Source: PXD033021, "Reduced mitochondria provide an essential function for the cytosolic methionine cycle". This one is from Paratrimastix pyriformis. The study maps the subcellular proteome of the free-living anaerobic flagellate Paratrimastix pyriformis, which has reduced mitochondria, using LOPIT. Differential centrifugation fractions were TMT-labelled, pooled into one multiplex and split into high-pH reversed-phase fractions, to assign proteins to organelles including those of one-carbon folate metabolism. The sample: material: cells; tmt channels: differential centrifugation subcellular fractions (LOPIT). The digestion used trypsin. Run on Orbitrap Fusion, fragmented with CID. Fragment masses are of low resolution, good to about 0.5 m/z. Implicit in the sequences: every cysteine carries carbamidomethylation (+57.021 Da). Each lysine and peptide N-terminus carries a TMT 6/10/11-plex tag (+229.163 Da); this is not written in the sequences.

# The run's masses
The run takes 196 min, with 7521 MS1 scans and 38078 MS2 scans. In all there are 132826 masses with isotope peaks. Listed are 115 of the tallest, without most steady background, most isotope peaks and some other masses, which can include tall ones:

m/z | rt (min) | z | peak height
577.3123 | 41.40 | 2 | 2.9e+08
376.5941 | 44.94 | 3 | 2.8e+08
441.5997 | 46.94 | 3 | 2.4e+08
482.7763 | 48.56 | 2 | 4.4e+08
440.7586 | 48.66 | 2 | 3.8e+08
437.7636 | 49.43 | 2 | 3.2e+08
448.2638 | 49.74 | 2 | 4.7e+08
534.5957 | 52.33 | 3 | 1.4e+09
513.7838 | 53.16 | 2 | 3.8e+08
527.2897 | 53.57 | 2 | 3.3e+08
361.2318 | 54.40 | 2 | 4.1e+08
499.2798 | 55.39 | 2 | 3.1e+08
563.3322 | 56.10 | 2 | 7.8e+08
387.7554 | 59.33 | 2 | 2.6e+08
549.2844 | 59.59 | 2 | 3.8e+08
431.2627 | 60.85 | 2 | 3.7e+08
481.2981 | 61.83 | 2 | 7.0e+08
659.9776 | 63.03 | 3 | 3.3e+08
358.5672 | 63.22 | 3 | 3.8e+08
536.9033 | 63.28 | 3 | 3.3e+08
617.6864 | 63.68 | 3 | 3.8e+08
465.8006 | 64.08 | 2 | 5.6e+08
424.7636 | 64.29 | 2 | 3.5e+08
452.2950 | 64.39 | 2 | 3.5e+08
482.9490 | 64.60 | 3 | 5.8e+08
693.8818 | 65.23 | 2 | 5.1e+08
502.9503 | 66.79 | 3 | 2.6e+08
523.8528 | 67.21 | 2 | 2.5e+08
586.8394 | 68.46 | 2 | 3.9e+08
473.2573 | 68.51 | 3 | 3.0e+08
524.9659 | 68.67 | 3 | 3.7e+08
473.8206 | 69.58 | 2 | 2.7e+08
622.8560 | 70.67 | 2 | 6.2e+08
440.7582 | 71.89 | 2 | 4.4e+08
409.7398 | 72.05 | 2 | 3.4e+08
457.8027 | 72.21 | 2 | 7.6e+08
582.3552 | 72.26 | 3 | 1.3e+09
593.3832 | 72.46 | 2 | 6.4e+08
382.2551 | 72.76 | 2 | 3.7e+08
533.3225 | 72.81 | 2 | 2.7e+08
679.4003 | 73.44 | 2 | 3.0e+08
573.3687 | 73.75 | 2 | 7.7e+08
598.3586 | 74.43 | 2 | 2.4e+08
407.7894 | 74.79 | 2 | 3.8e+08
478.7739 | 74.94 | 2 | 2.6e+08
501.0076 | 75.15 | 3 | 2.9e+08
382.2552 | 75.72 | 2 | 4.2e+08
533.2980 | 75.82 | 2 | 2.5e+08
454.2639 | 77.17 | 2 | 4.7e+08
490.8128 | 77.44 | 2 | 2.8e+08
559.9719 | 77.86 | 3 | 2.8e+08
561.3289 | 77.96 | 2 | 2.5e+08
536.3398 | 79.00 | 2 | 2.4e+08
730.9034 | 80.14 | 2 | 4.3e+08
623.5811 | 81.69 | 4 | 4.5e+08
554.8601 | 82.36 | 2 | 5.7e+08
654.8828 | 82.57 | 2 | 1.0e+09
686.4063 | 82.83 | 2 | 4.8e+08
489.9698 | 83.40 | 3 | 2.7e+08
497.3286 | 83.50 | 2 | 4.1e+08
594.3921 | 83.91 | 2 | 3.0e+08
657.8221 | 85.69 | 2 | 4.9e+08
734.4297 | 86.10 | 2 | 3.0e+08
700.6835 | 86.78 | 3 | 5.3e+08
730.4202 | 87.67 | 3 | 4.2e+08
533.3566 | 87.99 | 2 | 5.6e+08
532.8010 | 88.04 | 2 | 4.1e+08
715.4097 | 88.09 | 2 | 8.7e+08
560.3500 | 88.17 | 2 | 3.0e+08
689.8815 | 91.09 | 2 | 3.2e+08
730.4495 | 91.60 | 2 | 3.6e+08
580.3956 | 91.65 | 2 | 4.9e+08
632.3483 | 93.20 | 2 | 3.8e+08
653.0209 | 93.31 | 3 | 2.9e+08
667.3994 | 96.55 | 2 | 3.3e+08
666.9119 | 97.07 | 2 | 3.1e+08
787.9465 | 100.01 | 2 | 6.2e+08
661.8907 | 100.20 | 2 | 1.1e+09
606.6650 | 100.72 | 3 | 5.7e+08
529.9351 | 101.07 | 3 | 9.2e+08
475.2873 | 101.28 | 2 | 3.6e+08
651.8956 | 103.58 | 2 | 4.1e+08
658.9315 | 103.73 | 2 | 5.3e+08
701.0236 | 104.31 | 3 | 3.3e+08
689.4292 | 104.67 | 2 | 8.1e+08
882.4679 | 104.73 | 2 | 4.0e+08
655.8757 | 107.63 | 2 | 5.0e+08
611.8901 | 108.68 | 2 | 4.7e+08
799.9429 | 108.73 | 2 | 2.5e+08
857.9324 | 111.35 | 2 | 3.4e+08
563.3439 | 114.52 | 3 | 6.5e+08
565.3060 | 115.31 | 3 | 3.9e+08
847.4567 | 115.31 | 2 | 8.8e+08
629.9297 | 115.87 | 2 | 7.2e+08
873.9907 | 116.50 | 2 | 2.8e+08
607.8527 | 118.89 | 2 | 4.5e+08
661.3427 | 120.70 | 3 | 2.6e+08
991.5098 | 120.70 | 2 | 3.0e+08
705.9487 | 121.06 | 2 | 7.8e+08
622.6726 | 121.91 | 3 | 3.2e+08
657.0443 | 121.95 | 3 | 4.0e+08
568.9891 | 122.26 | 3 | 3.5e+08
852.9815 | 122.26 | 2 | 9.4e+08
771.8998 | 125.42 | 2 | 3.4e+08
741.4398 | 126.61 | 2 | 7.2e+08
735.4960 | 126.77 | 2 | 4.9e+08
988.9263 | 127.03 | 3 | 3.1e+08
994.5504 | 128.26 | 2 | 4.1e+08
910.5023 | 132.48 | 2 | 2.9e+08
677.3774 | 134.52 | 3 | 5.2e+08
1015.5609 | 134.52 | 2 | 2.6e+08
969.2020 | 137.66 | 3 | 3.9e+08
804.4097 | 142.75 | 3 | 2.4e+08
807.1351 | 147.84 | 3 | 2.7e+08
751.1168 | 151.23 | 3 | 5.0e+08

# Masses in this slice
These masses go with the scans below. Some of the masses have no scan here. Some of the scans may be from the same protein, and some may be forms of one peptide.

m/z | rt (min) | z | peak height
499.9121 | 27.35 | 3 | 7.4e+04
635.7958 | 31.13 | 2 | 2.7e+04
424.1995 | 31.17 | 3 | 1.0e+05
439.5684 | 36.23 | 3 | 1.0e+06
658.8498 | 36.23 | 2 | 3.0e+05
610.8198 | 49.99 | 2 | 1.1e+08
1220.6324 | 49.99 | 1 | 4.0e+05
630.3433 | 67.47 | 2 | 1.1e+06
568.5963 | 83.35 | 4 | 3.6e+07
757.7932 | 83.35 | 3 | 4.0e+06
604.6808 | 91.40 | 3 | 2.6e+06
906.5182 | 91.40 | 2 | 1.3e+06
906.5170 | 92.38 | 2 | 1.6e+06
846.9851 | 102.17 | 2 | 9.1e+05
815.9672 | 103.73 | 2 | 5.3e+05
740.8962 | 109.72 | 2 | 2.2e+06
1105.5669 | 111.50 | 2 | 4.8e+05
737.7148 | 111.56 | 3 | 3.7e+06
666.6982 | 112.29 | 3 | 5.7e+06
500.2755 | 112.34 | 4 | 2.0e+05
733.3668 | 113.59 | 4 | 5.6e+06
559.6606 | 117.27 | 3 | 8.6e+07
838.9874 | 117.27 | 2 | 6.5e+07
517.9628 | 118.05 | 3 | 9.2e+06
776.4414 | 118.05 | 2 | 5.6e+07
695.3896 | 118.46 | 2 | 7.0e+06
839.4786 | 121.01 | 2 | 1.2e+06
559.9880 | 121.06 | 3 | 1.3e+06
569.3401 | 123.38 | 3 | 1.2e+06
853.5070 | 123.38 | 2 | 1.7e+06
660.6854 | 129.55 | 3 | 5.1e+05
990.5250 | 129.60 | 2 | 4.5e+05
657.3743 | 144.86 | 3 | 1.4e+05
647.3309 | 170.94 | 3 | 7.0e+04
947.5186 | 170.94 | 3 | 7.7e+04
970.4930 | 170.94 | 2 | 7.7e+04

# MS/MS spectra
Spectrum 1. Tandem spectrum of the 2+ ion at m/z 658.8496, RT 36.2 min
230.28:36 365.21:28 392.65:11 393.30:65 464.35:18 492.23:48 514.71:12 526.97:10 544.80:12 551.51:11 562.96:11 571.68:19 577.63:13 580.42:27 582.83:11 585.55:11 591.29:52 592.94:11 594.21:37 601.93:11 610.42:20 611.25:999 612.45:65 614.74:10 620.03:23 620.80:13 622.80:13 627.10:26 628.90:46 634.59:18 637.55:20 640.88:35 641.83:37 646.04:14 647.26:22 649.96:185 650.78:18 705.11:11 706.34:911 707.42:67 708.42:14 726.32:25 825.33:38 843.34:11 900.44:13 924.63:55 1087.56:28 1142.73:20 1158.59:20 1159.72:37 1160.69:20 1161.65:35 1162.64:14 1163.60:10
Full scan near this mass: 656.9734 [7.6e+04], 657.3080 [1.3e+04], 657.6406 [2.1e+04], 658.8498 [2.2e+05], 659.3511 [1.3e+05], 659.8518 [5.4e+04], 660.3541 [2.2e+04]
Interpreted peaks: 611.25 = y5, 726.32 = y6 +D, 393.30 = b1 +Y, 492.23 = b2 +V, 591.29 = b3 +V, 706.34 = b4 +D, 900.44 = b6 +HG, 1142.73 = b8 +QN, 594.21 = y5-NH3, 365.21 = a1, 649.96 = precursor-H2O++, 612.45 = y5 13C, 707.42 = b4 13C
Best match: YVVDHGQNR
Estimated confidence: 0.99
From: dihydropyrimidine dehydrogenase (NADP(+)) (PAPYR_2780, A0ABQ8UP25)

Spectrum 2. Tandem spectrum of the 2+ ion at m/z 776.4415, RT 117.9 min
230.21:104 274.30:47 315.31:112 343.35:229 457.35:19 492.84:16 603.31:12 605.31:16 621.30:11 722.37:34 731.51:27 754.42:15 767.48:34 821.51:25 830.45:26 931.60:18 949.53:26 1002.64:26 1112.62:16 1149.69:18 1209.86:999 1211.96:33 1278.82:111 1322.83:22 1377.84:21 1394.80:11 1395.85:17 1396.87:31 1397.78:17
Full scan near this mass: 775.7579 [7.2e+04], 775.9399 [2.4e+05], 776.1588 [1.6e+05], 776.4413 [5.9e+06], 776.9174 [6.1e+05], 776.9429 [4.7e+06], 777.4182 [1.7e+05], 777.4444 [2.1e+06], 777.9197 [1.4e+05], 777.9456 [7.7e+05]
Interpreted peaks: 274.30 = y2 +VR, 722.37 = y6, 821.51 = y7 +V, 949.53 = y8 +Q, 1209.86 = y10 +PY, 343.35 = b1 +I, 731.51 = b4 +PYQ, 830.45 = b5 +V, 1002.64 = b7 +TA, 1149.69 = b8 +F, 1278.82 = b9 +E, 1377.84 = b10 +V, 315.31 = a1, 767.48 = precursor-H2O++
Best match: IPYQVTAFEVR
Estimated confidence: 0.99
From: dihydropyrimidine dehydrogenase (NADP(+)) (PAPYR_2780, A0ABQ8UP25)

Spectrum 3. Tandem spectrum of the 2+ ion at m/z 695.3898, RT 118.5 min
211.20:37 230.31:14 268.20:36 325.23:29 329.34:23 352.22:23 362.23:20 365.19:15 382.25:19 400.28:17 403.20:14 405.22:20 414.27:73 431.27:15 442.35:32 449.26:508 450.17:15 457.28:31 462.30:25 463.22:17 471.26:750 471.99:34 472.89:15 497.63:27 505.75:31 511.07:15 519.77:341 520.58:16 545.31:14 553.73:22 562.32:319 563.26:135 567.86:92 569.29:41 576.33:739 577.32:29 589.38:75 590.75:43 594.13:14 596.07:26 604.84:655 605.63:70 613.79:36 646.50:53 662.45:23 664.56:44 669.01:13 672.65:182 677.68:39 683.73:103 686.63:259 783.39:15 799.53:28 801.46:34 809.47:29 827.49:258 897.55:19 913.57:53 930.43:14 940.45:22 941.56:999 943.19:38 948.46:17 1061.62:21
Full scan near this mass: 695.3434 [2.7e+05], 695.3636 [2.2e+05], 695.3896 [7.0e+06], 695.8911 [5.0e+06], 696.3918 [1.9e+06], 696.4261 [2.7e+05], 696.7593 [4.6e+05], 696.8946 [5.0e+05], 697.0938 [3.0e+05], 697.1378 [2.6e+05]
Interpreted peaks: 352.22 = y3 +LGY, 449.26 = y4 +P, 563.26 = y5 +N, 801.46 = y7 +TH, 1061.62 = y9 +LF, 329.34 = b1 +V, 442.35 = b2 +L, 589.38 = b3 +F, 827.49 = b5 +TH, 941.56 = b6 +N, 471.26 = b6++, 519.77 = b7++ +P, 576.33 = b8++ +L, 604.84 = b9++ +G, 809.47 = b5-H2O, 662.45 = a4, 799.53 = a5, 913.57 = a6, 686.63 = precursor-H2O++, 450.17 = y4 13C
Best match: VLFTHNPLGY
Estimated confidence: 0.99
From: dihydropyrimidine dehydrogenase (NADP(+)) (PAPYR_2780, A0ABQ8UP25)

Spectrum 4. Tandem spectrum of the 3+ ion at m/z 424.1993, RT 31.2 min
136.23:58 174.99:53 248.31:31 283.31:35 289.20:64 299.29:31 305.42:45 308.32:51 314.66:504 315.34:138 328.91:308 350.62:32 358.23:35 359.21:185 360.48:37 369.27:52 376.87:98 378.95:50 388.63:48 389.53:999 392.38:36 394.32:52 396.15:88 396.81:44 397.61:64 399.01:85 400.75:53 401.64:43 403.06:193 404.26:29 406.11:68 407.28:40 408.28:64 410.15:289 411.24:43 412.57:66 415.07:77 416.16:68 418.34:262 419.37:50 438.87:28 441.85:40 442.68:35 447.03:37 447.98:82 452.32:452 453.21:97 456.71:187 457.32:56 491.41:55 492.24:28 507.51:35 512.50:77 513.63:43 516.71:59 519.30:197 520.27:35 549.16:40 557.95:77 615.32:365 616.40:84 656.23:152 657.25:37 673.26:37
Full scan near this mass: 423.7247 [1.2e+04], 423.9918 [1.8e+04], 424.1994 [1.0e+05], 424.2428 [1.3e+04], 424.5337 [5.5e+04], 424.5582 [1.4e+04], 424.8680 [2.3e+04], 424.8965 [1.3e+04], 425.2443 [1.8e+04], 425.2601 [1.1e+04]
Interpreted peaks: 289.20 = y2 +NR, 452.32 = y3 +Y, 615.32 = y4 +Y, 376.87 = y5++ +H, 456.71 = y6++ +C, 359.21 = b1 +E, 519.30 = b2 +C, 656.23 = b3 +H, 328.91 = b3++, 410.15 = b4++ +Y, 418.34 = precursor-H2O+++, 453.21 = y3 13C, 520.27 = b2 13C, 616.40 = y4 13C, 657.25 = b3 13C
Best match: ECHYYNR
Estimated confidence: 0.99
From: dihydropyrimidine dehydrogenase (NADP(+)) (PAPYR_2780, A0ABQ8UP25)

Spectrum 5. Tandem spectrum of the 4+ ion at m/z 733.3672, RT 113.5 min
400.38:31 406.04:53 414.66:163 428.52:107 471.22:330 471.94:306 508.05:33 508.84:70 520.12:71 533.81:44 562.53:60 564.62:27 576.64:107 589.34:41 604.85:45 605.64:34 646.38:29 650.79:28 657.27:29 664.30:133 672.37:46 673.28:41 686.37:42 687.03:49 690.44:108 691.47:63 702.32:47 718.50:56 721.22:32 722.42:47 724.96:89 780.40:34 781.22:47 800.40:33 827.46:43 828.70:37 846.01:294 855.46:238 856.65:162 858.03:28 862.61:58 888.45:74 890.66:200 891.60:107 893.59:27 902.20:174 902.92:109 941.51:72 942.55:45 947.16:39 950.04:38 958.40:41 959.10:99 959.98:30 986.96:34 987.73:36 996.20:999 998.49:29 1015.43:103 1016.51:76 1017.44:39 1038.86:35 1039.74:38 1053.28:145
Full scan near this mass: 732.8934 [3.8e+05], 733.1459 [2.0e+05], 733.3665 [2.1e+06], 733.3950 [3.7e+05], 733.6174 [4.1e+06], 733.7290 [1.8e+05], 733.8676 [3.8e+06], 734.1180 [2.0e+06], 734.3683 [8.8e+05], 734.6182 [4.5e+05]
Relative to scan 3, this peptide measures about 1540.67 Da heavier. The peaks in common include that scan's b3, b5, b6, b6++ and b8++.
Interpreted peaks: 657.27 = y5, 855.46 = y7 +PT, 428.52 = y7++, 1015.43 = y8 +C, 780.40 = y13++, 890.66 = y15++ +GY, 664.30 = y17+++ +PL, 589.34 = b3 +VLF, 690.44 = b4 +T, 827.46 = b5 +H, 941.51 = b6 +N, 471.22 = b6++, 576.64 = b8++ +PL, 902.20 = b14++, 691.47 = b4 13C, 856.65 = y7 13C, 942.55 = b6 13C, 1016.51 = y8 13C
Best match: VLFTHNPLGYTCGLLCPTNHACR
Estimated confidence: 0.99
From: dihydropyrimidine dehydrogenase (NADP(+)) (PAPYR_2780, A0ABQ8UP25)

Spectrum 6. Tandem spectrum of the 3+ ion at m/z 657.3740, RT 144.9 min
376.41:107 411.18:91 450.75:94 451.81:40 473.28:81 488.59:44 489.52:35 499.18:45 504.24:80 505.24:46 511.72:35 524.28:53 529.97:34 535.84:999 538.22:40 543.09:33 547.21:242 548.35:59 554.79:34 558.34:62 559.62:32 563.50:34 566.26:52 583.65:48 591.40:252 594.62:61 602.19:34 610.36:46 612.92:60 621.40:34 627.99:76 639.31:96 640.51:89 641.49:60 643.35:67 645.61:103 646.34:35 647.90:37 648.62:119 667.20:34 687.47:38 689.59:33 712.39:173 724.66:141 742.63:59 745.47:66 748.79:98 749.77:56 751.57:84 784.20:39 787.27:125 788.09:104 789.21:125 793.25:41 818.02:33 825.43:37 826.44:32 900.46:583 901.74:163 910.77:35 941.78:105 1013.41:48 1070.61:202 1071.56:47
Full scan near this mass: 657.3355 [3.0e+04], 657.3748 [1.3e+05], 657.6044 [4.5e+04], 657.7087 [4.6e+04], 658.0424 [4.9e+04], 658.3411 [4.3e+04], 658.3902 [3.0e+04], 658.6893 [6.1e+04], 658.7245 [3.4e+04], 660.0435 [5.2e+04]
Interpreted peaks: 547.21 = y4, 789.21 = y6 +EI, 1070.61 = y9 +PAI, 535.84 = y9++, 602.19 = b3 +QPF, 787.27 = b6 +AGG, 900.46 = b7 +I, 450.75 = b7++, 591.40 = b10++ +PAI, 712.39 = b12++ or b5-H2O, 548.35 = y4 13C, 1071.56 = y9 13C
Best match: QPFAGGIPAIEIPQFR
Estimated confidence: 0.90
From: dihydropyrimidine dehydrogenase (NADP(+)) (PAPYR_2780, A0ABQ8UP25)

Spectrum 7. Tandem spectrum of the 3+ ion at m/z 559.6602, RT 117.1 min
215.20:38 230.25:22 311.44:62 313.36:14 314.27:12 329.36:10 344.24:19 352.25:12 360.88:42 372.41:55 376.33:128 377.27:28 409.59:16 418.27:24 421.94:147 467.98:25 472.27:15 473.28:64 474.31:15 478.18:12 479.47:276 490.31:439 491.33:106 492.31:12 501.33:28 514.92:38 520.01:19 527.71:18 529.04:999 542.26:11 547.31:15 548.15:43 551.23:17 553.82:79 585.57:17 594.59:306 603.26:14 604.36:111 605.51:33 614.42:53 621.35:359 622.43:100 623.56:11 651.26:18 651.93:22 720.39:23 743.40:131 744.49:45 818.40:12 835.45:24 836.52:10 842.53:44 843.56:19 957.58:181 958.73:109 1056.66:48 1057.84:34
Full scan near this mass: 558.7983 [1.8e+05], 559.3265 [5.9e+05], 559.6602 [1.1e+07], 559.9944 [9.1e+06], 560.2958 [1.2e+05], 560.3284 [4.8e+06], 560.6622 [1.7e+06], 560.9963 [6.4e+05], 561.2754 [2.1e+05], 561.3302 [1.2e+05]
Interpreted peaks: 376.33 = y1 +K, 490.31 = y2 +N, 621.35 = y3 +M, 311.44 = y3++, 720.39 = y4 +V, 360.88 = y4++, 835.45 = y5 +D, 418.27 = y5++, 467.98 = y6++ +V, 501.33 = b3 +VTA, 614.42 = b4 +L, 743.40 = b5 +E, 372.41 = b5++, 842.53 = b6 +V, 421.94 = b6++, 957.58 = b7 +D, 479.47 = b7++, 1056.66 = b8 +V, 529.04 = b8++, 594.59 = b9++ +M, 604.36 = y3-NH3, 553.82 = precursor-H2O+++, 377.27 = y1 13C, 491.33 = y2 13C, 605.51 = y3-NH3 13C, 622.43 = y3 13C, 744.49 = b5 13C, 836.52 = y5 13C, 843.56 = b6 13C, 958.73 = b7 13C, 1057.84 = b8 13C
Best match: VTALEVDVMNK
Estimated confidence: 0.99
From: dihydropyrimidine dehydrogenase (NADP(+)) (PAPYR_2780, A0ABQ8UP25)

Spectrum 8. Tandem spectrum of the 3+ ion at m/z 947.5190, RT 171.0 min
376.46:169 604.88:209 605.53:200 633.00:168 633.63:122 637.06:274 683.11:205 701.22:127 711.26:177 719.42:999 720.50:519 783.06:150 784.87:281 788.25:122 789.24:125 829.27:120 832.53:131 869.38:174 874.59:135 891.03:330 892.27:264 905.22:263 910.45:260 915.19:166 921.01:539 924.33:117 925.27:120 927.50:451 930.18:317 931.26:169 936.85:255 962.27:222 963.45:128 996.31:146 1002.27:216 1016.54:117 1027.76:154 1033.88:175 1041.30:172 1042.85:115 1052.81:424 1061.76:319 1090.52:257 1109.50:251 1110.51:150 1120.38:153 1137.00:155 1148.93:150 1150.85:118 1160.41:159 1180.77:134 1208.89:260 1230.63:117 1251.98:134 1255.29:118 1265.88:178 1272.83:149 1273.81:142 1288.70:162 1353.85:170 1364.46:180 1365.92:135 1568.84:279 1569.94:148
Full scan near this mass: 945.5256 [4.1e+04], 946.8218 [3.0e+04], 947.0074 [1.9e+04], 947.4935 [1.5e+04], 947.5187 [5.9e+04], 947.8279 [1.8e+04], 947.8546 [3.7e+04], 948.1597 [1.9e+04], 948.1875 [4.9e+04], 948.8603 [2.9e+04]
Interpreted peaks: 376.46 = y1 +K, 719.42 = y4 +PVF, 832.53 = y5 +I, 1272.83 = y10, 637.06 = y10++, 962.27 = b7, 1109.50 = b8 +F, 683.11 = b11++ +VGV, 711.26 = b12++ +G, 1568.84 = b13 +F, 784.87 = b13++, 869.38 = b15++ +PA, 1061.76 = b19++, 1052.81 = b19-H2O++, 720.50 = y4 13C, 963.45 = b7 13C, 1110.51 = b8 13C, 1273.81 = y10 13C, 1569.94 = b13 13C
Best match: DQGFDAVFVGVGFPAANSIPVFK
Estimated confidence: 0.90
From: dihydropyrimidine dehydrogenase (NADP(+)) (PAPYR_2780, A0ABQ8UP25)

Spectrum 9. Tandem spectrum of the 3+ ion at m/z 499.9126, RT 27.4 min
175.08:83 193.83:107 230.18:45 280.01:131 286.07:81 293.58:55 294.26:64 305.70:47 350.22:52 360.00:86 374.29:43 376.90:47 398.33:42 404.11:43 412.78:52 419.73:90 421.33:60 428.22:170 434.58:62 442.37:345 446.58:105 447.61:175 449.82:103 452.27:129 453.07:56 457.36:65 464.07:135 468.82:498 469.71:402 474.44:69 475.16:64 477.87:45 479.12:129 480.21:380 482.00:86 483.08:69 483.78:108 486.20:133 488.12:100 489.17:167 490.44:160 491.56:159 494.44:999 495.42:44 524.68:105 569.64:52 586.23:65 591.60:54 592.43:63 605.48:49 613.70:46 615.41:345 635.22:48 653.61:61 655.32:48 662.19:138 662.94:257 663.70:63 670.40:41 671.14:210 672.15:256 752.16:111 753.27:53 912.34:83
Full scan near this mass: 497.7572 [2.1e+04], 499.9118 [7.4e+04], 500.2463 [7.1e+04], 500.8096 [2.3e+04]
Compared with scan 4, the neutral mass is about 227.14 Da heavier. Shared peaks include that scan's y3, y4 and y5++. Shifted by that mass, divided by the ion's charge: that scan's b3++ to 442.37 (b5++ here).
Interpreted peaks: 175.08 = y1 +R, 452.27 = y3 +YN, 615.41 = y4 +Y, 376.90 = y5++ +H, 912.34 = y6 +C, 193.83 = b1++ +R, 457.36 = b2 +A, 442.37 = b5++ +ECH, 605.48 = b7++ +YY, 662.19 = b8++ +N
Best match: RAECHYYNR
Estimated confidence: 0.99
From: dihydropyrimidine dehydrogenase (NADP(+)) (PAPYR_2780, A0ABQ8UP25)

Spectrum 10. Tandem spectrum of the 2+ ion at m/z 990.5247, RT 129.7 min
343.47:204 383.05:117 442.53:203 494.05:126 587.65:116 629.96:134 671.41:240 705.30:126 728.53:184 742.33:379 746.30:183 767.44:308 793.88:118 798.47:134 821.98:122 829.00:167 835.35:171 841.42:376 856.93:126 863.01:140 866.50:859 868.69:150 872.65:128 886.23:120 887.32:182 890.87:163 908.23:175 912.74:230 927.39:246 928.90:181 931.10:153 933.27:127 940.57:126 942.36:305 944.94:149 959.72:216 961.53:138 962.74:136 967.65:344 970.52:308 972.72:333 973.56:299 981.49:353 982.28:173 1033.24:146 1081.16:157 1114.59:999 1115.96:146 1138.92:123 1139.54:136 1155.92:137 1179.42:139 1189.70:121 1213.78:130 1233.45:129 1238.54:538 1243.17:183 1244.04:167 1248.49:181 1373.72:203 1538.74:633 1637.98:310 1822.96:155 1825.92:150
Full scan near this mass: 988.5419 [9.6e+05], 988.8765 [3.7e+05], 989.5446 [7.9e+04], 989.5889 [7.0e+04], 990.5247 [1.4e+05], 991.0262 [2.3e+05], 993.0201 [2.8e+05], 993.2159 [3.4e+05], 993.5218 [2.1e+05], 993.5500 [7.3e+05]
Interpreted peaks: 767.44 = y6, 866.50 = y7 +V, 1139.54 = y10 +ASD, 1238.54 = y11 +V, 1538.74 = y15, 1637.98 = y16 +V, 343.47 = b1 +I, 442.53 = b2 +V, 742.33 = b6, 841.42 = b7 +V, 912.74 = b8 +A, 1114.59 = b10 +SD, 1213.78 = b11 +V, 1373.72 = b12 +C
Best match: IVGAGDVASDVCLTAFR
Estimated confidence: 0.99
From: dihydropyrimidine dehydrogenase (NADP(+)) (PAPYR_2780, A0ABQ8UP25)

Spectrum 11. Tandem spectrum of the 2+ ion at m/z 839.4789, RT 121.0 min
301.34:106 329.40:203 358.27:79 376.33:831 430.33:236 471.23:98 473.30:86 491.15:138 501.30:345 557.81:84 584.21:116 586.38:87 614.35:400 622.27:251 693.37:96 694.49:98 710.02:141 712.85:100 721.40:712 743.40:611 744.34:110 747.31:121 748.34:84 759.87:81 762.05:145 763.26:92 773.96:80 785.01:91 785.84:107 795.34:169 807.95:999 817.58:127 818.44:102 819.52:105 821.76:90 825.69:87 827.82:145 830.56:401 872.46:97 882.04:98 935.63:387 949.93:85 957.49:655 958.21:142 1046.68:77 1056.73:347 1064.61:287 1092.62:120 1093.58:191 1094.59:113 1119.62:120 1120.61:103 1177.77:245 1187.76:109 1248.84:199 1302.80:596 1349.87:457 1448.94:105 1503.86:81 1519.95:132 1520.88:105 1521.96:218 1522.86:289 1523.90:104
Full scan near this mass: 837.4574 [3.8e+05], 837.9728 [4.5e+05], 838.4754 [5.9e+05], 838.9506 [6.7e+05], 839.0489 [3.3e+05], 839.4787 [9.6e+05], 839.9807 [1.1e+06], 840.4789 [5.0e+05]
Against scan 7, this peptide measures about 0.98 Da heavier. Shared peaks include scan 7's b3, b4, b5, b7, b8 and y1.
Interpreted peaks: 376.33 = y1 +K, 491.15 = y2 +N[Deamidated], 622.27 = y3 +M, 721.40 = y4 +V, 935.63 = y6 +VD, 1064.61 = y7 +E, 1177.77 = y8 +L, 1248.84 = y9 +A, 1349.87 = y10 +T, 329.40 = b1 +V, 430.33 = b2 +T, 501.30 = b3 +A, 614.35 = b4 +L, 743.40 = b5 +E, 957.49 = b7 +VD, 1056.73 = b8 +V, 1187.76 = b9 +M, 1302.80 = b10 +N[Deamidated], 358.27 = y1-H2O, 819.52 = y5-NH3, 1046.68 = y7-H2O, 301.34 = a1, 586.38 = a4, 473.30 = a3 or y2-H2O, 830.56 = precursor-H2O++, 744.34 = b5 13C
Best match: VTALEVDVMN[Deamidated]K
Estimated confidence: 0.99
From: dihydropyrimidine dehydrogenase (NADP(+)) (PAPYR_2780, A0ABQ8UP25)

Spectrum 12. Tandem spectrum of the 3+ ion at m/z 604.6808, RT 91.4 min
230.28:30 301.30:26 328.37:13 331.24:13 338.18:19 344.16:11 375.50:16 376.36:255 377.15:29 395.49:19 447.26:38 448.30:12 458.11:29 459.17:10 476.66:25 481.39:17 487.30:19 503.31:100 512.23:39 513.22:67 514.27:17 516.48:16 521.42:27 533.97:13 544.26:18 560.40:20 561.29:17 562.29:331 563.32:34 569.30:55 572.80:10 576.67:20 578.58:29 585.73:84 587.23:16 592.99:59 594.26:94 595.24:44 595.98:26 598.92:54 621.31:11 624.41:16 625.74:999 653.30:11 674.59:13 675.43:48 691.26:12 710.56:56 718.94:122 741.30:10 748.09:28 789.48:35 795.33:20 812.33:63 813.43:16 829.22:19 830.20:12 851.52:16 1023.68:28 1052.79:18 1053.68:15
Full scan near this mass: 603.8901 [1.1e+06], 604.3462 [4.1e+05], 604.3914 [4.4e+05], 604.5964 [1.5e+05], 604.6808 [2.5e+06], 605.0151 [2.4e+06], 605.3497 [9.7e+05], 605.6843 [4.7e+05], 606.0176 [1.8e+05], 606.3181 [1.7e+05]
Interpreted peaks: 376.36 = y1 +K, 447.26 = y2 +A, 562.29 = y3 +N[Deamidated], 675.43 = y4 +L, 789.48 = y5 +N, 594.26 = y9++, 1023.68 = b8, 569.30 = b9++ +N, 625.74 = b10++ +L, 718.94 = b12++ +N[Deamidated]A, 503.31 = b8-H2O++, 560.40 = b9-H2O++, 585.73 = y9-H2O++ or y9-NH3++, 598.92 = precursor-H2O+++, 448.30 = y2 13C, 563.32 = y3 13C
Best match: NPAIPETANLN[Deamidated]AK
Estimated confidence: 0.90
From: dihydropyrimidine dehydrogenase (NADP(+)) (PAPYR_2780, A0ABQ8UP25)

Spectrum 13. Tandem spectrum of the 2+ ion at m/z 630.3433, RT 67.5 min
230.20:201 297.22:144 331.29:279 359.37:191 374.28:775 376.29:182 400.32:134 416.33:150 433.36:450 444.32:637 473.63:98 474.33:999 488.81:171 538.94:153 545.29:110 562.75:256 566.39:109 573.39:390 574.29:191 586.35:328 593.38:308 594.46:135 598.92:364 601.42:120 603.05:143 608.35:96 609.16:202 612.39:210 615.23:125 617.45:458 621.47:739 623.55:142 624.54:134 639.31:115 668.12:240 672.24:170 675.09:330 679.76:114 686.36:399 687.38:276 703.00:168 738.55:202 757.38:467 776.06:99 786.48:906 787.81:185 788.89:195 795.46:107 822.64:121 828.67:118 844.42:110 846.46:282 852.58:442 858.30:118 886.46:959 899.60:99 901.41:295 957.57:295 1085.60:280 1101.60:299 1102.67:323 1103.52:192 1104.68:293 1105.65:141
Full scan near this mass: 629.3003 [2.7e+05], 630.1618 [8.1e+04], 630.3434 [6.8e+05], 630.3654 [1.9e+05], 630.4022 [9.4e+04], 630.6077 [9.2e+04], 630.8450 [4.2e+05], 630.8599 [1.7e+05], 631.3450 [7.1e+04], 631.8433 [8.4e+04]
Interpreted peaks: 374.28 = y3 +AQR, 574.29 = y5 +AE, 687.38 = y6 +I, 786.48 = y7 +V, 901.41 = y8 +D, 359.37 = b1 +E, 474.33 = b2 +D, 573.39 = b3 +V, 686.36 = b4 +I, 757.38 = b5 +A, 886.46 = b6 +E, 957.57 = b7 +A, 1085.60 = b8 +Q, 331.29 = a1, 545.29 = a3, 621.47 = precursor-H2O++
Best match: EDVIAEAQR
Estimated confidence: 0.99
From: dihydropyrimidine dehydrogenase (NADP(+)) (PAPYR_2780, A0ABQ8UP25)

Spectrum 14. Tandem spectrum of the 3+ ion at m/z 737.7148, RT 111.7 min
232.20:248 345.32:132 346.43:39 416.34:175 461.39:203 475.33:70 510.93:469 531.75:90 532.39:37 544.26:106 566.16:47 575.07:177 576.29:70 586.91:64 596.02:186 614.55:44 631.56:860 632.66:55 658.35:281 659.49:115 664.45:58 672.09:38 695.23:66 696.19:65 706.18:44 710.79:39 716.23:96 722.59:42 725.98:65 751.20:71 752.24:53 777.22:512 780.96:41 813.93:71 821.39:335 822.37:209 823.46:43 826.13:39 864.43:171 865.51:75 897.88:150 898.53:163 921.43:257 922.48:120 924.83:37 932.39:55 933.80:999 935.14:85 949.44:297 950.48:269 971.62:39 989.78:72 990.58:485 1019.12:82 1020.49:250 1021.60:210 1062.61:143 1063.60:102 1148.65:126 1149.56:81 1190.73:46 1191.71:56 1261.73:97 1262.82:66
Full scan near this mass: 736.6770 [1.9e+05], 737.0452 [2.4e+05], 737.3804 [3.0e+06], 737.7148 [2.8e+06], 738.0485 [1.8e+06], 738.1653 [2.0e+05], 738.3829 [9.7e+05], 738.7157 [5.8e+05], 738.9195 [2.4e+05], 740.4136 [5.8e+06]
Interpreted peaks: 232.20 = y2 +GR, 345.32 = y3 +L, 416.34 = y4 +A, 544.26 = y5 +Q, 658.35 = y6 +N, 821.39 = y7 +Y, 949.44 = y8 +Q, 475.33 = y8++, 1062.61 = y9 +I, 531.75 = y9++, 1190.73 = y10 +Q, 596.02 = y10++, 751.20 = b4, 864.43 = b5 +L, 921.43 = b6 +G, 461.39 = b6++, 1020.49 = b7 +V, 510.93 = b7++, 1148.65 = b8 +Q, 575.07 = b8++, 1261.73 = b9 +I, 631.56 = b9++, 777.22 = b11++ +QY, 897.88 = b13++ +NQ, 933.80 = b14++ +A, 659.49 = y6 13C, 822.37 = y7 13C, 865.51 = b5 13C, 922.48 = b6 13C, 1063.60 = y9 13C, 1149.56 = b8 13C, 1262.82 = b9 13C
Best match: MM[Oxidation]QDLGVQIQYNQALGR picked at isotope +1
Estimated confidence: 0.65
Also possible: M[Oxidation]MQDLGVQIQYNQALGR picked at isotope +1, 0.35
The fragments leave the site open.
From: dihydropyrimidine dehydrogenase (NADP(+)) (PAPYR_2780, A0ABQ8UP25)

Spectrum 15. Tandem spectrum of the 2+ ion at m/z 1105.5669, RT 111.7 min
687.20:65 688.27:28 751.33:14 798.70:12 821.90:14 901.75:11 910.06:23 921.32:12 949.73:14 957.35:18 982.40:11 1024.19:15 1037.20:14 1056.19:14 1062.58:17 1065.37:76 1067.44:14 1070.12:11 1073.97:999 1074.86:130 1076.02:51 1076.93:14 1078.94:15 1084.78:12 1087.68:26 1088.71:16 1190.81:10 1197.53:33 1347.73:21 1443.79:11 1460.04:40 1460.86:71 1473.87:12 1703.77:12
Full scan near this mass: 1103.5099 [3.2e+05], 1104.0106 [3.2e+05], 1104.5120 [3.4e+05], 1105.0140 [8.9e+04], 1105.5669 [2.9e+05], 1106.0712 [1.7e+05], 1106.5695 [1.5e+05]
Interpreted peaks: 1460.04 = y13
Best match: M[Oxidation]MQDLGVQIQYNQALGR
Estimated confidence: 0.65
Also possible: MM[Oxidation]QDLGVQIQYNQALGR, 0.25
The fragments leave the site open.
From: dihydropyrimidine dehydrogenase (NADP(+)) (PAPYR_2780, A0ABQ8UP25)

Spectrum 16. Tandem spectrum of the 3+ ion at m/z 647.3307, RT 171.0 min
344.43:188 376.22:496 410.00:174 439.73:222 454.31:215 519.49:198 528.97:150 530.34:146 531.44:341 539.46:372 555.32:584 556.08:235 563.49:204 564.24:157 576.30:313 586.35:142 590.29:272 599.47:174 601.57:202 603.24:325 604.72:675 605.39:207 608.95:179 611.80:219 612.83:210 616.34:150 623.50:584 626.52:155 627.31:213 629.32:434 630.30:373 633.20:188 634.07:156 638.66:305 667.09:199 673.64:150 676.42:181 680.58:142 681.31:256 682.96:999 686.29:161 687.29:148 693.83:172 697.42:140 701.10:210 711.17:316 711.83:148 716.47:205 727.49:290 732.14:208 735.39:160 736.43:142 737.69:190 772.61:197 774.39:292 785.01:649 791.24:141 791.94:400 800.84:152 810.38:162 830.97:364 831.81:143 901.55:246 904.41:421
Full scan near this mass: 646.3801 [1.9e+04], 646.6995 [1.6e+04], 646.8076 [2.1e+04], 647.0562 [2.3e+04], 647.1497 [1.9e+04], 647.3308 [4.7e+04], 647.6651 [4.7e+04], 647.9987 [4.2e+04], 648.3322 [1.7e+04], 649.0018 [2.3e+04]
Against scan 8, the neutral mass is about 900.56 Da lighter. The two peak together, so the shorter may have broken off the longer in the ion source. Shared peaks include scan 8's b11++, b12++ and b13++.
Interpreted peaks: 732.14 = y8, 830.97 = y9 +V, 791.94 = b5, 555.32 = b8++ +AVF, 604.72 = b9++ +V, 633.20 = b10++ +G, 682.96 = b11++ +V, 711.17 = b12++ +G, 785.01 = b13++ +F, 904.41 = b16++ +PAA, 831.81 = y9 13C
Best match: DQGFDAVFVGVGFPAAN
Estimated confidence: 0.90
From: dihydropyrimidine dehydrogenase (NADP(+)) (PAPYR_2780, A0ABQ8UP25)

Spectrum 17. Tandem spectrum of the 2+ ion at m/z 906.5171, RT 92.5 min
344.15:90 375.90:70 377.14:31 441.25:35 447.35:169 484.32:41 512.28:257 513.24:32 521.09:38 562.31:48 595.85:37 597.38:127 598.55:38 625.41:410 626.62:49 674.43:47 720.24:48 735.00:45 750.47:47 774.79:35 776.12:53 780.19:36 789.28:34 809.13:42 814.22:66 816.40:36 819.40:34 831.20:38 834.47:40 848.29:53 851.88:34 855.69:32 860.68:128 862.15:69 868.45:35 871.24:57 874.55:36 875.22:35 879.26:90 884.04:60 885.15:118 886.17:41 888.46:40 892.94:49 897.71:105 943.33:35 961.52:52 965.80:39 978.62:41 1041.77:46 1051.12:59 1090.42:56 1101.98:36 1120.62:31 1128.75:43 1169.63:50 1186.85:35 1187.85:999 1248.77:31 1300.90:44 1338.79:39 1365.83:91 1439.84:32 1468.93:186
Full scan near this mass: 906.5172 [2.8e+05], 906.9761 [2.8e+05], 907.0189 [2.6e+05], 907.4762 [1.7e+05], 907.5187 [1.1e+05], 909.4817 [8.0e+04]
Interpreted peaks: 447.35 = y2 +AK, 562.31 = y3 +N[Deamidated], 860.68 = y6 +ANL, 961.52 = y7 +T, 1187.85 = y9 +PE, 1468.93 = y12 +PAI, 735.00 = y12++, 344.15 = b1 +N, 441.25 = b2 +P, 512.28 = b3 +A, 625.41 = b4 +I, 1365.83 = b11, 1169.63 = y9-H2O, 834.47 = b6-NH3, 1120.62 = b9-NH3, 484.32 = a3, 597.38 = a4, 897.71 = precursor-H2O++, 513.24 = b3 13C
Best match: NPAIPETANLN[Deamidated]AK
Estimated confidence: 0.70
Also possible: NPAIPETAN[Deamidated]LNAK, 0.30
The fragments leave the site open.
From: dihydropyrimidine dehydrogenase (NADP(+)) (PAPYR_2780, A0ABQ8UP25)

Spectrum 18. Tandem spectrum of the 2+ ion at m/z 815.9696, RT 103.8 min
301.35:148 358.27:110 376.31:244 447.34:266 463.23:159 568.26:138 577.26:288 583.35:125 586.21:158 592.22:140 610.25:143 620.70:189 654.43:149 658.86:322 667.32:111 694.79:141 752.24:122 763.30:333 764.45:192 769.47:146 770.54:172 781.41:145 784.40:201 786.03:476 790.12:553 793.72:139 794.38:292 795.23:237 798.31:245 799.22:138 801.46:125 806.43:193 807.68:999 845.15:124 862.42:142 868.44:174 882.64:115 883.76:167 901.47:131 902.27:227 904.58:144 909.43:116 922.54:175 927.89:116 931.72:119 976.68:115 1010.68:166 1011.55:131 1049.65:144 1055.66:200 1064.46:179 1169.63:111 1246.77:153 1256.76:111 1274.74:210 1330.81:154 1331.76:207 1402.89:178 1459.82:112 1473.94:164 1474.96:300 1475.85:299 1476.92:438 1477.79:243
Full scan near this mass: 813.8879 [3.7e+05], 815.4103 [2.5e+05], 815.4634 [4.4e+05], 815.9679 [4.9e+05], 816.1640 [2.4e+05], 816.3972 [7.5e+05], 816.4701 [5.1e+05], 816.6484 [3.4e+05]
Interpreted peaks: 376.31 = y1 +K, 463.23 = y2 +S, 577.26 = y3 +N, 763.30 = y4 +W, 862.42 = y5 +V, 976.68 = y6 +N, 1330.81 = y10, 301.35 = b1 +A, 568.26 = b4 +GPL, 769.47 = b6 +SN, 868.44 = b7 +V, 358.27 = b2 or y1-H2O, 764.45 = y4 13C
Best match: AGPLSNVWNSK
Estimated confidence: 0.99
From: dihydropyrimidine dehydrogenase (NADP(+)) (PAPYR_2780, A0ABQ8UP25)

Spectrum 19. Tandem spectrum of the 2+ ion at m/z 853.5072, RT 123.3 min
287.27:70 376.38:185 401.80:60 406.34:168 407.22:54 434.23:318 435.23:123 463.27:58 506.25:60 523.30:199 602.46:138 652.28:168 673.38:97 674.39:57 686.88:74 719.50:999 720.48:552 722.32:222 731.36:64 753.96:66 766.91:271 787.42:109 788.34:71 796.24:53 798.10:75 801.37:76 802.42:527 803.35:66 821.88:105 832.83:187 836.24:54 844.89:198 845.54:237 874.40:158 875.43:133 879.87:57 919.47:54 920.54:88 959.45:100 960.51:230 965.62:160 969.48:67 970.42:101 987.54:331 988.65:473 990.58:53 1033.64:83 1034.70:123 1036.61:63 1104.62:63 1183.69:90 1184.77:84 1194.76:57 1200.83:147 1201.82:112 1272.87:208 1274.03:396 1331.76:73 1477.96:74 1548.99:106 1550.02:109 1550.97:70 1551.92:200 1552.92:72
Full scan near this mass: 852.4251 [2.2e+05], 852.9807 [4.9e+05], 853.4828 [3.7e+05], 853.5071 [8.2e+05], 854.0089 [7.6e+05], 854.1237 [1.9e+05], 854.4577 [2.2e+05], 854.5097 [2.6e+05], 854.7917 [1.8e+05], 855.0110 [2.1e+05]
Compared with scan 8, the neutral mass is about 1134.54 Da lighter. Recurring here: that scan's y1, y4, y5 and y10. Moved by the same mass: that scan's b13 to 434.23 (b2 here).
Interpreted peaks: 376.38 = y1 +K, 523.30 = y2 +F, 719.50 = y4 +PV, 832.83 = y5 +I, 919.47 = y6 +S, 1033.64 = y7 +N, 1104.62 = y8 +A, 1272.87 = y10 +PA, 287.27 = b1 +G, 434.23 = b2 +F, 602.46 = b4 +PA, 673.38 = b5 +A, 787.42 = b6 +N, 874.40 = b7 +S, 987.54 = b8 +I, 1183.69 = b10 +PV, 506.25 = y2-NH3, 969.48 = b8-H2O, 970.42 = b8-NH3, 406.34 = a2, 435.23 = b2 13C, 720.48 = y4 13C, 788.34 = b6 13C, 1184.77 = b10 13C
Best match: GFPAANSIPVFK
Estimated confidence: 0.99
From: dihydropyrimidine dehydrogenase (NADP(+)) (PAPYR_2780, A0ABQ8UP25)

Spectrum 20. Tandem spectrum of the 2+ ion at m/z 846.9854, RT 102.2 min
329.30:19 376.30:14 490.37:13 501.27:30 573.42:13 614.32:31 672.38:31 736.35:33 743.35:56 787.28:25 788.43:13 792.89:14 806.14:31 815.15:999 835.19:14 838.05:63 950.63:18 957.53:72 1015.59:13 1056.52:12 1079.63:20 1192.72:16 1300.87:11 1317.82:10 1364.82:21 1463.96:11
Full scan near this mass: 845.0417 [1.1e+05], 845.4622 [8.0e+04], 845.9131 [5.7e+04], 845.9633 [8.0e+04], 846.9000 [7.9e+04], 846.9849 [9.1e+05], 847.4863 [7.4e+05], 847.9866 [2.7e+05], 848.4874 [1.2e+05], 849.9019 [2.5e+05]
Relative to scan 7, this peptide measures about 16.00 Da heavier. The peaks in common include that scan's b3, b4, b5, b7, y1 and y2. Moved by the same mass: scan 7's y4 to 736.35.
Interpreted peaks: 376.30 = y1 +K, 490.37 = y2 +N, 736.35 = y4 +VM[Oxidation], 1079.63 = y7 +EVD, 1364.82 = y10 +TAL, 329.30 = b1 +V, 501.27 = b3 +TA, 614.32 = b4 +L, 743.35 = b5 +E, 957.53 = b7 +VD, 838.05 = precursor-H2O++
Best match: VTALEVDVM[Oxidation]NK
Estimated confidence: 0.99
From: dihydropyrimidine dehydrogenase (NADP(+)) (PAPYR_2780, A0ABQ8UP25)

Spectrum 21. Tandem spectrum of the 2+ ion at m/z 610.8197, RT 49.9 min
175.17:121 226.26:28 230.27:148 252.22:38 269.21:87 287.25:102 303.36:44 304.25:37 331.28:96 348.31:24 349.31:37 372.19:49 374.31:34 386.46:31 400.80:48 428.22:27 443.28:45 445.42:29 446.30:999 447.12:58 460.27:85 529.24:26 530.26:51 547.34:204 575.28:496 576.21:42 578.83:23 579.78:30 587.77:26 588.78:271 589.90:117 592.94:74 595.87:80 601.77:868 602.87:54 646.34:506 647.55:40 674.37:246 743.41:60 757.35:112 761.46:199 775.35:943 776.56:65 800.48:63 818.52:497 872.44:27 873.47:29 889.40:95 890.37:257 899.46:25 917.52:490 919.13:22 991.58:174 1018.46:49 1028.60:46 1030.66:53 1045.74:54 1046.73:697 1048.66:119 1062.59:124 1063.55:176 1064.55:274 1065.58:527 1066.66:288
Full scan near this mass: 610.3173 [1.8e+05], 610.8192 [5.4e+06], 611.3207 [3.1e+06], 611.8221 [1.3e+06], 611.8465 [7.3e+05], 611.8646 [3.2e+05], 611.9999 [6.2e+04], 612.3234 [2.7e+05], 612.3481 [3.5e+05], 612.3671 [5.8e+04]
Interpreted peaks: 175.17 = y1 +R, 304.25 = y2 +E, 460.27 = y4 +GV, 646.34 = y6 +VS, 775.35 = y7 +E, 890.37 = y8 +D, 331.28 = b1 +T, 446.30 = b2 +D, 575.28 = b3 +E, 674.37 = b4 +V, 761.46 = b5 +S, 818.52 = b6 +G, 917.52 = b7 +V, 1046.73 = b8 +E, 287.25 = y2-NH3, 443.28 = y4-NH3, 529.24 = y5-H2O, 530.26 = y5-NH3, 757.35 = y7-H2O, 872.44 = y8-H2O, 873.47 = y8-NH3, 428.22 = b2-H2O, 743.41 = b5-H2O, 800.48 = b6-H2O, 899.46 = b7-H2O, 1028.60 = b8-H2O, 303.36 = a1, 547.34 = y5 or a3, 601.77 = precursor-H2O++, 447.12 = b2 13C, 576.21 = b3 13C
Best match: TDEVSGVER
Estimated confidence: 0.99
From: dihydropyrimidine dehydrogenase (NADP(+)) (PAPYR_2780, A0ABQ8UP25)

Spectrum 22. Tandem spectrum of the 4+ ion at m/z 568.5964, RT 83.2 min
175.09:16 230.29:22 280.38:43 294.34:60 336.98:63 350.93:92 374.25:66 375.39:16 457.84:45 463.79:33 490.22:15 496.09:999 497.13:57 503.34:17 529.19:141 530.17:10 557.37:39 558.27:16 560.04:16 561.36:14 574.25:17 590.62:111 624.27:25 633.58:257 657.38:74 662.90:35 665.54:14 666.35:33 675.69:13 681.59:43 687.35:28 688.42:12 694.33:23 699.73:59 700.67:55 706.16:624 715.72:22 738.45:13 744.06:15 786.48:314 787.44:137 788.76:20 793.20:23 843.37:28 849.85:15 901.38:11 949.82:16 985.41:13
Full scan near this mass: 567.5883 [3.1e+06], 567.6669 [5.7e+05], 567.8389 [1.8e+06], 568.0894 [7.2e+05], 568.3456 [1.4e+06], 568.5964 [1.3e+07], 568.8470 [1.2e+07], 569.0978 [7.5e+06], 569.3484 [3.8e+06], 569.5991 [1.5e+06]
Interpreted peaks: 374.25 = y3 +AQR, 687.35 = y6 +IAE, 294.34 = b1++ +K, 350.93 = b2++ +L, 496.09 = b7+++, 793.20 = b8++ +V, 529.19 = b8+++, 590.62 = b10+++ +IA, 633.58 = b11+++ +E, 557.37 = y5-NH3, 786.48 = y7 or y12++, 375.39 = y3 13C, 558.27 = y5-NH3 13C, 688.42 = y6 13C
Best match: KLPSKEDVIAEAQR
Estimated confidence: 0.99
From: dihydropyrimidine dehydrogenase (NADP(+)) (PAPYR_2780, A0ABQ8UP25)

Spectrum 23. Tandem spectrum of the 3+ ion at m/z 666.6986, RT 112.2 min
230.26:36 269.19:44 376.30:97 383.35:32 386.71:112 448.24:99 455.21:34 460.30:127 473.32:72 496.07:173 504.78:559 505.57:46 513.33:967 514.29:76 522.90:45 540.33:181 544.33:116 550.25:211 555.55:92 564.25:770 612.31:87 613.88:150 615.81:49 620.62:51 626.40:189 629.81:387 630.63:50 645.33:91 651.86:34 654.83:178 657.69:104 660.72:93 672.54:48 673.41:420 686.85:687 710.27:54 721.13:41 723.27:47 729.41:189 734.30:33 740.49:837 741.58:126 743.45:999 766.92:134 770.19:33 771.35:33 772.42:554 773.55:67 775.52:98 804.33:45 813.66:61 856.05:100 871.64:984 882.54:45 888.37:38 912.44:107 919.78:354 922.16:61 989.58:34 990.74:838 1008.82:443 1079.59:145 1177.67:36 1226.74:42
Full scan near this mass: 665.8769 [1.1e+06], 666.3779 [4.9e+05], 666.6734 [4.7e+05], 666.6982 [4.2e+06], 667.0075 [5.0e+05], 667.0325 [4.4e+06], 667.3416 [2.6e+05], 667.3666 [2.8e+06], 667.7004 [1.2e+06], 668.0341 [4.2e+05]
Interpreted peaks: 513.33 = y4, 626.40 = y5 +I, 740.49 = y6 +N, 871.64 = y7 +M, 504.78 = y8++ +H, 1079.59 = y9 +A, 540.33 = y9++, 1226.74 = y10 +F, 613.88 = y10++, 473.32 = b3 +AAT, 544.33 = b4 +A, 673.41 = b5 +E, 772.42 = b6 +V, 460.30 = b7++ +F, 496.07 = b8++ +A, 564.25 = b9++ +H, 629.81 = b10++ +M, 686.85 = b11++ +N, 743.45 = b12++ +I, 856.05 = b14++ +PQ, 912.44 = b15++ +I, 555.55 = b9-H2O++, 645.33 = a5, 660.72 = precursor-H2O+++, 514.29 = y4 13C, 741.58 = y6 13C, 773.55 = b6 13C
Best match: AATAEVFAHMNIPQIR
Estimated confidence: 0.99
From: dihydropyrimidine dehydrogenase (NADP(+)) (PAPYR_2780, A0ABQ8UP25)

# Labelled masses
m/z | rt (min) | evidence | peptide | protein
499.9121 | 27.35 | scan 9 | RAECHYYNR | dihydropyrimidine dehydrogenase (NADP(+)) (A0ABQ8UP25)
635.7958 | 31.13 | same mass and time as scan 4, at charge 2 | ECHYYNR | dihydropyrimidine dehydrogenase (NADP(+)) (A0ABQ8UP25)
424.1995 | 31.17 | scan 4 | ECHYYNR | dihydropyrimidine dehydrogenase (NADP(+)) (A0ABQ8UP25)
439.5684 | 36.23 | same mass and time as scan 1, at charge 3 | YVVDHGQNR | dihydropyrimidine dehydrogenase (NADP(+)) (A0ABQ8UP25)
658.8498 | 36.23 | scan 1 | YVVDHGQNR | dihydropyrimidine dehydrogenase (NADP(+)) (A0ABQ8UP25)
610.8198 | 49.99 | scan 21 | TDEVSGVER | dihydropyrimidine dehydrogenase (NADP(+)) (A0ABQ8UP25)
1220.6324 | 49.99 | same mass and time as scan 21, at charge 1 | TDEVSGVER | dihydropyrimidine dehydrogenase (NADP(+)) (A0ABQ8UP25)
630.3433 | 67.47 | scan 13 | EDVIAEAQR | dihydropyrimidine dehydrogenase (NADP(+)) (A0ABQ8UP25)
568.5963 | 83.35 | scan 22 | KLPSKEDVIAEAQR | dihydropyrimidine dehydrogenase (NADP(+)) (A0ABQ8UP25)
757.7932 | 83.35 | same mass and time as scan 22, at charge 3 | KLPSKEDVIAEAQR | dihydropyrimidine dehydrogenase (NADP(+)) (A0ABQ8UP25)
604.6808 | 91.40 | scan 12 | NPAIPETANLN[Deamidated]AK | dihydropyrimidine dehydrogenase (NADP(+)) (A0ABQ8UP25)
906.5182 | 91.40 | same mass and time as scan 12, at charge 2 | NPAIPETANLN[Deamidated]AK | dihydropyrimidine dehydrogenase (NADP(+)) (A0ABQ8UP25)
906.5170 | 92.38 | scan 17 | NPAIPETANLN[Deamidated]AK (site uncertain) | dihydropyrimidine dehydrogenase (NADP(+)) (A0ABQ8UP25)
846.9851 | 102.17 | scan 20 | VTALEVDVM[Oxidation]NK | dihydropyrimidine dehydrogenase (NADP(+)) (A0ABQ8UP25)
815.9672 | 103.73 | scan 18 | AGPLSNVWNSK | dihydropyrimidine dehydrogenase (NADP(+)) (A0ABQ8UP25)
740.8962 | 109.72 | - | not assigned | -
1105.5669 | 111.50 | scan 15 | M[Oxidation]MQDLGVQIQYNQALGR (site uncertain) | dihydropyrimidine dehydrogenase (NADP(+)) (A0ABQ8UP25)
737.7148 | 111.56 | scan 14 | MM[Oxidation]QDLGVQIQYNQALGR picked at isotope +1 (site uncertain) | dihydropyrimidine dehydrogenase (NADP(+)) (A0ABQ8UP25)
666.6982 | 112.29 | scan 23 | AATAEVFAHMNIPQIR | dihydropyrimidine dehydrogenase (NADP(+)) (A0ABQ8UP25)
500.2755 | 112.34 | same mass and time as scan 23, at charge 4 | AATAEVFAHMNIPQIR | dihydropyrimidine dehydrogenase (NADP(+)) (A0ABQ8UP25)
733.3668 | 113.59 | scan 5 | VLFTHNPLGYTCGLLCPTNHACR | dihydropyrimidine dehydrogenase (NADP(+)) (A0ABQ8UP25)
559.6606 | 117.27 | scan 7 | VTALEVDVMNK | dihydropyrimidine dehydrogenase (NADP(+)) (A0ABQ8UP25)
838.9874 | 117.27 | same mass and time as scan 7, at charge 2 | VTALEVDVMNK | dihydropyrimidine dehydrogenase (NADP(+)) (A0ABQ8UP25)
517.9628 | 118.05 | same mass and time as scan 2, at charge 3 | IPYQVTAFEVR | dihydropyrimidine dehydrogenase (NADP(+)) (A0ABQ8UP25)
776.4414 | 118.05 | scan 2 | IPYQVTAFEVR | dihydropyrimidine dehydrogenase (NADP(+)) (A0ABQ8UP25)
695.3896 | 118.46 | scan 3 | VLFTHNPLGY | dihydropyrimidine dehydrogenase (NADP(+)) (A0ABQ8UP25)
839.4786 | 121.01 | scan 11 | VTALEVDVMN[Deamidated]K | dihydropyrimidine dehydrogenase (NADP(+)) (A0ABQ8UP25)
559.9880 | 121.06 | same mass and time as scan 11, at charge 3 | VTALEVDVMN[Deamidated]K | dihydropyrimidine dehydrogenase (NADP(+)) (A0ABQ8UP25)
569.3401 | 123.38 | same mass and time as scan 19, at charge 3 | GFPAANSIPVFK | dihydropyrimidine dehydrogenase (NADP(+)) (A0ABQ8UP25)
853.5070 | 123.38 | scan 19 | GFPAANSIPVFK | dihydropyrimidine dehydrogenase (NADP(+)) (A0ABQ8UP25)
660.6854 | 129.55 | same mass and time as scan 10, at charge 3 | IVGAGDVASDVCLTAFR | dihydropyrimidine dehydrogenase (NADP(+)) (A0ABQ8UP25)
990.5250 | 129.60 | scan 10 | IVGAGDVASDVCLTAFR | dihydropyrimidine dehydrogenase (NADP(+)) (A0ABQ8UP25)
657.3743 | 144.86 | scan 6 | QPFAGGIPAIEIPQFR | dihydropyrimidine dehydrogenase (NADP(+)) (A0ABQ8UP25)
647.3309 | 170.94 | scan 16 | DQGFDAVFVGVGFPAAN | dihydropyrimidine dehydrogenase (NADP(+)) (A0ABQ8UP25)
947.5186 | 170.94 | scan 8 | DQGFDAVFVGVGFPAANSIPVFK | dihydropyrimidine dehydrogenase (NADP(+)) (A0ABQ8UP25)
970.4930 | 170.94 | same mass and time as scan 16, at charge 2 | DQGFDAVFVGVGFPAAN | dihydropyrimidine dehydrogenase (NADP(+)) (A0ABQ8UP25)

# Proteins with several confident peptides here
- Scans 1, 2, 3, 4, 5, 6, 7, 8, 9, 10, 11, 12, 13, 14, 15, 16, 17, 18, 19, 20, 21, 22 and 23: 19 peptides of dihydropyrimidine dehydrogenase (NADP(+)) (PAPYR_2780, A0ABQ8UP25). These scans cover residues 38-55, 64-77, 114-136, 156-184, 215-258, 267-289, 291-301, 331-347, 397-407 and 413-421 of its 1051 residues.